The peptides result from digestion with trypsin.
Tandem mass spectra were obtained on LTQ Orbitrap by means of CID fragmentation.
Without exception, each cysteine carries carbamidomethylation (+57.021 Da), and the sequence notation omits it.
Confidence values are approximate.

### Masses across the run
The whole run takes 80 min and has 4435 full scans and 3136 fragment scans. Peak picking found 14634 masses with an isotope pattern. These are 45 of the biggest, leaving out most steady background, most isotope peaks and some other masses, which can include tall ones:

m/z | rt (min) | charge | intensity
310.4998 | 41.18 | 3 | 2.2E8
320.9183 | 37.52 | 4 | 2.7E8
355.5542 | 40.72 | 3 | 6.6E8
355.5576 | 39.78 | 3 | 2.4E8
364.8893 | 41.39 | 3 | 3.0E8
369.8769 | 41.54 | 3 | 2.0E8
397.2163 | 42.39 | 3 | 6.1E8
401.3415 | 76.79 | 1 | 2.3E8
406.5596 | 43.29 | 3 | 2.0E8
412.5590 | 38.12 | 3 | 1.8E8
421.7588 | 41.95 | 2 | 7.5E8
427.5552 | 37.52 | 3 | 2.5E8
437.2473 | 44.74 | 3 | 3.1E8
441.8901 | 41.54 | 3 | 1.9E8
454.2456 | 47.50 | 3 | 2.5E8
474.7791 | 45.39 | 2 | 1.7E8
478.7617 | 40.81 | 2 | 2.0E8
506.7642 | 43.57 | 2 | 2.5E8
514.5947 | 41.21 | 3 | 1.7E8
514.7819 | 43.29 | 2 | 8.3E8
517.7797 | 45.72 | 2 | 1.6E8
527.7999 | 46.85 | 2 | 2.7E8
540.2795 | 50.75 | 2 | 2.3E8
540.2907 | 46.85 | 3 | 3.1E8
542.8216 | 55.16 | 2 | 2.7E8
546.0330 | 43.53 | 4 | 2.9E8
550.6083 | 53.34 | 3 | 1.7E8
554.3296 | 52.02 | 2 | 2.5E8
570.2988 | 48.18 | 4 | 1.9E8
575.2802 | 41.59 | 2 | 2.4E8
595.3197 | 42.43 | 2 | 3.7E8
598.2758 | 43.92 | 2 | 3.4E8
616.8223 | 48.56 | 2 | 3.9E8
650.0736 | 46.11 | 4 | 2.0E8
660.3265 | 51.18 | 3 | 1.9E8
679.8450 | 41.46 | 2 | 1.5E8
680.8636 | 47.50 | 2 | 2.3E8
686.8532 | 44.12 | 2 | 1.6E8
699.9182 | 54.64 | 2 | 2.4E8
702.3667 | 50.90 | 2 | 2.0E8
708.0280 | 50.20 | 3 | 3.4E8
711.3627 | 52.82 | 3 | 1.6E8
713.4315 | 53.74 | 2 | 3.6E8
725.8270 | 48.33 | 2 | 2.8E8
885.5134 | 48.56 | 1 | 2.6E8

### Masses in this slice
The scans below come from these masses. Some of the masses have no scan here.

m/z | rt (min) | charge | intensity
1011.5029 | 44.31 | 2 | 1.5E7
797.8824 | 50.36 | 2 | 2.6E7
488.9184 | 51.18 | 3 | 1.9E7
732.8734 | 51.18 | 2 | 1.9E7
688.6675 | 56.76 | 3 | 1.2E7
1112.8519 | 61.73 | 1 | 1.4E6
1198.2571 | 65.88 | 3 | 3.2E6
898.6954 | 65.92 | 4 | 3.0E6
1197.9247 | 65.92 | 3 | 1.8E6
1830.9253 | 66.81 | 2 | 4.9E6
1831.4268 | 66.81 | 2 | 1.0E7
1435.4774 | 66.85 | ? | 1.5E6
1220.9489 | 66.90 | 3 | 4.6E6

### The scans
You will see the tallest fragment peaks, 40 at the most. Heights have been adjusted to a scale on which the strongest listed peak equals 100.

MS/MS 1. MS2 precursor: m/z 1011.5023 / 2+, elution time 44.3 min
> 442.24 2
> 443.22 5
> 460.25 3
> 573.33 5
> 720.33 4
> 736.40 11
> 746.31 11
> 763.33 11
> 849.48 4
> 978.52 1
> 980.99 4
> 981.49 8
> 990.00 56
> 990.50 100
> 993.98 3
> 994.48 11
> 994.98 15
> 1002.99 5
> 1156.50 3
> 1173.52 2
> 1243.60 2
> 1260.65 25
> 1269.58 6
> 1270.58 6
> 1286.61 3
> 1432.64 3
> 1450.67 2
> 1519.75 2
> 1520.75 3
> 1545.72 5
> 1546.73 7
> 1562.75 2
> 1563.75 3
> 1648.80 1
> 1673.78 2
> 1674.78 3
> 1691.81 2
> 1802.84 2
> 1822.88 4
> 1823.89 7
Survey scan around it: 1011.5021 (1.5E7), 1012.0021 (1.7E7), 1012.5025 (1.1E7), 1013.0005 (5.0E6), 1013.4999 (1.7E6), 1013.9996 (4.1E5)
Best candidate: [+43.0058]-RPSYTNGPQEIYIQQGK, probability 0.35 / another sequence or form, probability 0.65
Fragment ions:
- y4-H2O, 442.24
- y4-NH3, 443.22
- y4, 460.25
- y5, 573.33
- y6, 736.40
- y7, 849.48
- y8, 978.52
- precursor-NH3++, 1002.99
- b10-NH3, 1156.50
- b10, 1173.52
- y11, 1260.65
- b11-NH3, 1269.58
- b11-NH3 13C, 1270.58
- b11, 1286.61
- b12-NH3, 1432.64
- b13-NH3, 1545.72
- b13-NH3 13C, 1546.73
- b13, 1562.75
- b13 13C, 1563.75
- b14-NH3, 1673.78
- b14-NH3 13C, 1674.78
- y16, 1822.88
- y16 13C, 1823.89

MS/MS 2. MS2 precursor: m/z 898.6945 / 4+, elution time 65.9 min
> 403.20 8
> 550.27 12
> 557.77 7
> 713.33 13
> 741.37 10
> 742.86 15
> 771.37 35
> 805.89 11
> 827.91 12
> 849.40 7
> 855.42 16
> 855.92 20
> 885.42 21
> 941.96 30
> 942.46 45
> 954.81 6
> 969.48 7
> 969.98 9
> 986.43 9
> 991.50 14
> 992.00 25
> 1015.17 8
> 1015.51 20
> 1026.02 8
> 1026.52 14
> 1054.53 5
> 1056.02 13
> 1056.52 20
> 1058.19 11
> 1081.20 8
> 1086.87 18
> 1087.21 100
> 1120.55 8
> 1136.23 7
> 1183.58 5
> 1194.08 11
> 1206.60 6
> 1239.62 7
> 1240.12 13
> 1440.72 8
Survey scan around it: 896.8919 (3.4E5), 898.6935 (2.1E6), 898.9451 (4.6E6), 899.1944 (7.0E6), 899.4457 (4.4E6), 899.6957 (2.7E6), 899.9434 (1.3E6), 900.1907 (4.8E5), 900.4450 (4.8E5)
Best candidate: WFSQGSRPFIFQEVIDLGGEAIKGSEYFGNGR, probability 0.99
Fragment ions:
- y4, 403.20
- y5, 550.27
- y10++, 557.77
- y6, 713.33
- b12++, 741.37
- y14++, 742.86
- y15++, 771.37
- b13++, 805.89
- y16++, 827.91
- b7, 849.40
- b14++, 855.42
- b14++ 13C, 855.92
- y17++, 885.42
- y18++, 941.96
- y18++ 13C, 942.46
- b16++, 969.48
- b16++ 13C, 969.98
- y9, 986.43
- y19++, 991.50
- y19++ 13C, 992.00
- y28+++, 1015.17
- y28+++ 13C, 1015.51
- b17++, 1026.02
- b17++ 13C, 1026.52
- b18++, 1054.53
- y20++, 1056.02
- y20++ 13C, 1056.52
- y30+++, 1086.87
- b10, 1206.60
- b22++, 1239.62
- b22++ 13C, 1240.12

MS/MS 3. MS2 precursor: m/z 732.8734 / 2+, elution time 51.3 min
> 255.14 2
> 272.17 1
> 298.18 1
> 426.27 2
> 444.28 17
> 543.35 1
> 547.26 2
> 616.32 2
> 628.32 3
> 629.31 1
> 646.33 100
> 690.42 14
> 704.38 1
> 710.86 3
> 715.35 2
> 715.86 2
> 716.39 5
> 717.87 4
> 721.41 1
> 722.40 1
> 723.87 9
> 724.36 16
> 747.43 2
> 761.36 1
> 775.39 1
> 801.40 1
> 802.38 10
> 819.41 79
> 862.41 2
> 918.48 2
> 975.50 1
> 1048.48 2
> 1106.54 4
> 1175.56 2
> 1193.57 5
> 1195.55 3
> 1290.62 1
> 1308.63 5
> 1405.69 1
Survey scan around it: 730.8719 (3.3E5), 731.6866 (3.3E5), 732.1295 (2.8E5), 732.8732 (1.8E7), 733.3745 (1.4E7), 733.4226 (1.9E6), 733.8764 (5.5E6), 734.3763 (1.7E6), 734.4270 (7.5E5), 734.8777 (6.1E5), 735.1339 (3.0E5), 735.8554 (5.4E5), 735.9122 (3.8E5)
Best candidate: RLFWTDVGMSPR, probability 0.99
Fragment ions:
- y2-NH3, 255.14
- y2, 272.17
- y5, 547.26
- y6-H2O, 628.32
- y6-NH3, 629.31
- y6, 646.33
- b5, 704.38
- precursor-H2O++, 723.87
- precursor-NH3++, 724.36
- y7, 761.36
- b6-H2O, 801.40
- b6-NH3, 802.38
- b6, 819.41
- y8, 862.41
- b7, 918.48
- b8, 975.50
- y9, 1048.48
- b9, 1106.54
- b10-H2O, 1175.56
- b10, 1193.57
- y10, 1195.55
- b11, 1290.62
- y11, 1308.63

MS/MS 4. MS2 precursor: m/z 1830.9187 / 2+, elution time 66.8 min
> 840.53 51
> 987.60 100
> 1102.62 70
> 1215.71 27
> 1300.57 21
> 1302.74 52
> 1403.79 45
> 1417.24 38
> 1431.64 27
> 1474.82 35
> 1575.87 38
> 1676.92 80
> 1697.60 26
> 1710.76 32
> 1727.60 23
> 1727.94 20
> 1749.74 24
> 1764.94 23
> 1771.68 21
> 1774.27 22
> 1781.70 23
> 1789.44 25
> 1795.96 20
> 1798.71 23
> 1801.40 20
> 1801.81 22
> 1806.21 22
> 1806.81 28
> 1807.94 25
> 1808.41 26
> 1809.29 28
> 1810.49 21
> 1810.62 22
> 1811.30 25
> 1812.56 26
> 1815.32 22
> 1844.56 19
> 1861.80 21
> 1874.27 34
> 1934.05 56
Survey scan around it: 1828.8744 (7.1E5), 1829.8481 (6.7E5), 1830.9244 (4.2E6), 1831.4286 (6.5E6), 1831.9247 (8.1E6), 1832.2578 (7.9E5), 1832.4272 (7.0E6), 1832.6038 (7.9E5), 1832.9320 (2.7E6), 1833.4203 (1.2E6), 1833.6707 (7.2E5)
Best candidate: QNIGQNSSPDIYNPQAGSITTATSLDFPALWLLK, probability 0.90
Fragment ions:
- y7, 840.53
- y8, 987.60
- y9, 1102.62
- y10, 1215.71
- b12-NH3, 1300.57
- y11, 1302.74
- y12, 1403.79
- b13, 1431.64
- y13, 1474.82
- y14, 1575.87
- y15, 1676.92
- b16-NH3, 1710.76
- y18, 1934.05

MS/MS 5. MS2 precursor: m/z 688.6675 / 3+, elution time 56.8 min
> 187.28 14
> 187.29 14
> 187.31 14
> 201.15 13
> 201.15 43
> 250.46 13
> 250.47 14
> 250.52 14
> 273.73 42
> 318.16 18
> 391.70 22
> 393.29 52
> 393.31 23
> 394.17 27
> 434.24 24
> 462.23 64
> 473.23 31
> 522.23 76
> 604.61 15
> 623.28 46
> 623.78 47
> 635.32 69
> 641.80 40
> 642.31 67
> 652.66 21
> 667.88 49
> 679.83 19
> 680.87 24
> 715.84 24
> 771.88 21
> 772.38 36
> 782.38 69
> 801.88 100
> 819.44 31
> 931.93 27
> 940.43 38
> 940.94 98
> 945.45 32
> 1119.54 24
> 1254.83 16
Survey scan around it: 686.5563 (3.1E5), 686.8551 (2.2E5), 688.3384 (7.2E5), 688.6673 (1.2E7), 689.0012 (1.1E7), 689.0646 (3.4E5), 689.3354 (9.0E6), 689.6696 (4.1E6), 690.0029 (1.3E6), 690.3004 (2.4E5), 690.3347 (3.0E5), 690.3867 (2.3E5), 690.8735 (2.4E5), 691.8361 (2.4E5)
Best candidate: AIGGYPFLN[+0.9840]GQYFIQCSK, probability 0.85 / AIGGYPFLNGQ[+0.9840]YFIQCSK, probability 0.10
These differ only in where the modification sits.
Fragment ions for the first candidate:
- y5++, 318.16
- y6++, 391.70
- y3, 394.17
- a5, 434.24
- b5, 462.23
- y7++, 473.23
- y4, 522.23
- y10++, 623.28
- y10++ 13C, 623.78
- y5, 635.32
- y11++, 679.83
- y6, 782.38
- y13++, 801.88
- b8, 819.44
- y16-NH3++, 931.93
- y16++, 940.43
- y7, 945.45
- b11, 1119.54

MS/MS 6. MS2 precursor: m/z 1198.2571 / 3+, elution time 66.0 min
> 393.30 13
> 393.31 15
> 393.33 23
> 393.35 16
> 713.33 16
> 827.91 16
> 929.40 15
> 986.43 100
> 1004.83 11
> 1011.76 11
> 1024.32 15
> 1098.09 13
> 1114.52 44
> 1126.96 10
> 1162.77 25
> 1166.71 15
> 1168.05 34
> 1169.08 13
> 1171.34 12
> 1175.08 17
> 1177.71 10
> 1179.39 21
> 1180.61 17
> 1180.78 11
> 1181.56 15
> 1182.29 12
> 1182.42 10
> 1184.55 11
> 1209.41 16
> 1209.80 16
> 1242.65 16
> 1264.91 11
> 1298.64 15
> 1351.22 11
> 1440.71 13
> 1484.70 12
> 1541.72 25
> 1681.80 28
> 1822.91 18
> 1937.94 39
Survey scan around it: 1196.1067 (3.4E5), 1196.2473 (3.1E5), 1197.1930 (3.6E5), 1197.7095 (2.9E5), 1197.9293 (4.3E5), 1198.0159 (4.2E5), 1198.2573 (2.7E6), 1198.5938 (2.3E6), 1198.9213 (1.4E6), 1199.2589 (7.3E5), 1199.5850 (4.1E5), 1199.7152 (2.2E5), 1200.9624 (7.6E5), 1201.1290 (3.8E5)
Best candidate: WFSQGSRPFIFQEVIDLGGEAIKGSEYFGNGR at M+1, probability 0.90
Fragment ions:
- y6, 713.33
- y16++, 827.91
- y8, 929.40
- y9, 986.43
- y10, 1114.52
- y12, 1298.64
- y14, 1484.70
- y15, 1541.72
- b15, 1822.91
- b16, 1937.94

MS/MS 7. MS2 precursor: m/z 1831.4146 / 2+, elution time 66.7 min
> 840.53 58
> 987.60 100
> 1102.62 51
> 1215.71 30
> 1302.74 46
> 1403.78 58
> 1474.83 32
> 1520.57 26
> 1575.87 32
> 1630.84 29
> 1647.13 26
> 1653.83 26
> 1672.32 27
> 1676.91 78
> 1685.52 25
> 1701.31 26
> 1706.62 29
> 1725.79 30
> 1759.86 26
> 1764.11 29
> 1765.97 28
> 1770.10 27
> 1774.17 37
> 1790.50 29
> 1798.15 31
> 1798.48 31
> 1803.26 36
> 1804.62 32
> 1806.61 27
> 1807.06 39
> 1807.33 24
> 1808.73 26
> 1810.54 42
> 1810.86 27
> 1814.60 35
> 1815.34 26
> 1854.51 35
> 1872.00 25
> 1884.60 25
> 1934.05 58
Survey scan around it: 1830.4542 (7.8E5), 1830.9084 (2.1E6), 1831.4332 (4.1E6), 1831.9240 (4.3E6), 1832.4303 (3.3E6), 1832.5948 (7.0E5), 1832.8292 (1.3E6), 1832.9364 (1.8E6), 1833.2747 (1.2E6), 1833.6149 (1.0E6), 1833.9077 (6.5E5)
Best candidate: QNIGQN[+0.9840]SSPDIYNPQAGSITTATSLDFPALWLLK, probability 0.25 / QNIGQNSSPDIYN[+0.9840]PQAGSITTATSLDFPALWLLK, probability 0.25 / QN[+0.9840]IGQNSSPDIYNPQAGSITTATSLDFPALWLLK, probability 0.15 / QNIGQNSSPDIYNPQ[+0.9840]AGSITTATSLDFPALWLLK, probability 0.10 / another sequence or form, probability 0.25
These differ only in where the modification sits.
Fragment ions for the first candidate:
- y7, 840.53
- y8, 987.60
- y9, 1102.62
- y10, 1215.71
- y11, 1302.74
- y12, 1403.78
- y13, 1474.83
- y14, 1575.87
- y31++, 1653.83
- y15, 1676.91
- y18, 1934.05

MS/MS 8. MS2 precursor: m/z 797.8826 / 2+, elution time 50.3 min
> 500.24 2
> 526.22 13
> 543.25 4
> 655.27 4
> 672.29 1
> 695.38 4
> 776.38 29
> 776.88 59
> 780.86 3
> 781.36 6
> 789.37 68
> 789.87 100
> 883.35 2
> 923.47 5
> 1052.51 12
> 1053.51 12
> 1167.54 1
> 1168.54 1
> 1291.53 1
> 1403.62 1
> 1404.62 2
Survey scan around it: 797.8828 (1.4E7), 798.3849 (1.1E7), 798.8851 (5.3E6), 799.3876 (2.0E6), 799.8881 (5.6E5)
Best candidate: [+43.0058]-VREDENNPFYLR, probability 0.40 / another sequence or form, probability 0.60
Fragment ions:
- b4-NH3, 526.22
- b4, 543.25
- b5-NH3, 655.27
- b5, 672.29
- y5, 695.38
- precursor-NH3++, 789.37
- precursor-NH3++ 13C, 789.87
- b7-NH3, 883.35
- y7, 923.47
- y8, 1052.51
- y8 13C, 1053.51
- y9, 1167.54
- y9 13C, 1168.54
- b11-NH3, 1403.62

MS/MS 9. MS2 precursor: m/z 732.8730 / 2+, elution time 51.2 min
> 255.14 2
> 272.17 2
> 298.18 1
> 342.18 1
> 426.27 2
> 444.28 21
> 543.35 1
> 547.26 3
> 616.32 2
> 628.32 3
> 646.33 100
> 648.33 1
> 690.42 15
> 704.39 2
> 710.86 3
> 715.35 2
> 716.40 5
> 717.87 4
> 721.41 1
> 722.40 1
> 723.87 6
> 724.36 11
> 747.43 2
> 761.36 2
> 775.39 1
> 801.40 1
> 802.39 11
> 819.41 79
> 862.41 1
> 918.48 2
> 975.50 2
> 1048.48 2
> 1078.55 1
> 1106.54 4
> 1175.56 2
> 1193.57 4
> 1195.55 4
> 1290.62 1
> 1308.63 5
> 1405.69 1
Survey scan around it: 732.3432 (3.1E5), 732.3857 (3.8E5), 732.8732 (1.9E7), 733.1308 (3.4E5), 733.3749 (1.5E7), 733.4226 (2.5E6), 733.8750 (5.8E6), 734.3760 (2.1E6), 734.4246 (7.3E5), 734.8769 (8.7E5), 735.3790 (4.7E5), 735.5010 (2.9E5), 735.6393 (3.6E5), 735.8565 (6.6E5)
The same precursor as scan 3 and at about the same time. The peaks in common include scan 3's y2, y5, y6, y7, y8, y9, y10 and y11.
Best candidate: RLFWTDVGMSPR, probability 0.99
Fragment ions:
- y2-NH3, 255.14
- y2, 272.17
- y3-NH3, 342.18
- y5, 547.26
- y6-H2O, 628.32
- y6, 646.33
- b5, 704.39
- precursor-H2O++, 723.87
- precursor-NH3++, 724.36
- y7, 761.36
- b6-H2O, 801.40
- b6-NH3, 802.39
- b6, 819.41
- y8, 862.41
- b7, 918.48
- b8, 975.50
- y9, 1048.48
- a9, 1078.55
- b9, 1106.54
- b10-H2O, 1175.56
- b10, 1193.57
- y10, 1195.55
- b11, 1290.62
- y11, 1308.63

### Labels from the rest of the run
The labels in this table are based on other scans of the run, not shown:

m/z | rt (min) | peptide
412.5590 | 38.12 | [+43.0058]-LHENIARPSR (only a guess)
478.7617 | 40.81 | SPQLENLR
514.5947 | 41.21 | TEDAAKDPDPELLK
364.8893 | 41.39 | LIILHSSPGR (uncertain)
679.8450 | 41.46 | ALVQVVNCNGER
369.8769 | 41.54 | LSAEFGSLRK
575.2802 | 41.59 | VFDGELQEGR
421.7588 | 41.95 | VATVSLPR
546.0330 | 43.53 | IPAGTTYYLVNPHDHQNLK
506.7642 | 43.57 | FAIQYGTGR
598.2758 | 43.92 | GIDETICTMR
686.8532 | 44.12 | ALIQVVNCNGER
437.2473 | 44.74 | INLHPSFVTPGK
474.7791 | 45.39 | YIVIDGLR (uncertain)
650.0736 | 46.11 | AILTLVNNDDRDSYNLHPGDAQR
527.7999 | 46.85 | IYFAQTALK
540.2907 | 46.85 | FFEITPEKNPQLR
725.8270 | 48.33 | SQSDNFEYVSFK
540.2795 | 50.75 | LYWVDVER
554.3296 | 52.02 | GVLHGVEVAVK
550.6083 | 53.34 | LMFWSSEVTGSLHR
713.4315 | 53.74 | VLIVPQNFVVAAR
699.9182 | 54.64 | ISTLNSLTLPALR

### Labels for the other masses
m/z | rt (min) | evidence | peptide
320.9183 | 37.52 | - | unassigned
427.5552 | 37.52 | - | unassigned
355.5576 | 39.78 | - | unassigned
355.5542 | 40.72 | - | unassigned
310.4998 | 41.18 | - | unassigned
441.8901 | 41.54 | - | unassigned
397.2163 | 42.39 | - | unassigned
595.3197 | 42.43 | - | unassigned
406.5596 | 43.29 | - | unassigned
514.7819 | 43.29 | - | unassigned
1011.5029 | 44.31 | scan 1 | [+43.0058]-RPSYTNGPQEIYIQQGK (only a guess)
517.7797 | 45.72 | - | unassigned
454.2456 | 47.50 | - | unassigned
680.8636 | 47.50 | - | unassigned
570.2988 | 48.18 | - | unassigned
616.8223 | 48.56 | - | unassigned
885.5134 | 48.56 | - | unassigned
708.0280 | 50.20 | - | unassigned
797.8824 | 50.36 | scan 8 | [+43.0058]-VREDENNPFYLR (only a guess)
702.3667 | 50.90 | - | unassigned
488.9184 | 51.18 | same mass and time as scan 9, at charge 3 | RLFWTDVGMSPR
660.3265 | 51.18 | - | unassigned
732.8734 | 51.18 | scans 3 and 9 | RLFWTDVGMSPR
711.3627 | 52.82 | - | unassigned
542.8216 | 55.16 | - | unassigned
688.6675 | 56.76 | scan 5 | AIGGYPFLN[+0.9840]GQYFIQCSK (site uncertain)
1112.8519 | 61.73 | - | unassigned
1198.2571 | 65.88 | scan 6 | WFSQGSRPFIFQEVIDLGGEAIKGSEYFGNGR at M+1
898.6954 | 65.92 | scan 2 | WFSQGSRPFIFQEVIDLGGEAIKGSEYFGNGR
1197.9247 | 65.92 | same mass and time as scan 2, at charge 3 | WFSQGSRPFIFQEVIDLGGEAIKGSEYFGNGR
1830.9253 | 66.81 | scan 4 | QNIGQNSSPDIYNPQAGSITTATSLDFPALWLLK
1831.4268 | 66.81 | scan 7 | QNIGQN[+0.9840]SSPDIYNPQAGSITTATSLDFPALWLLK (only a guess)
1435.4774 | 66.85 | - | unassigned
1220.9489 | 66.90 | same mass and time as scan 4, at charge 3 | QNIGQNSSPDIYNPQAGSITTATSLDFPALWLLK
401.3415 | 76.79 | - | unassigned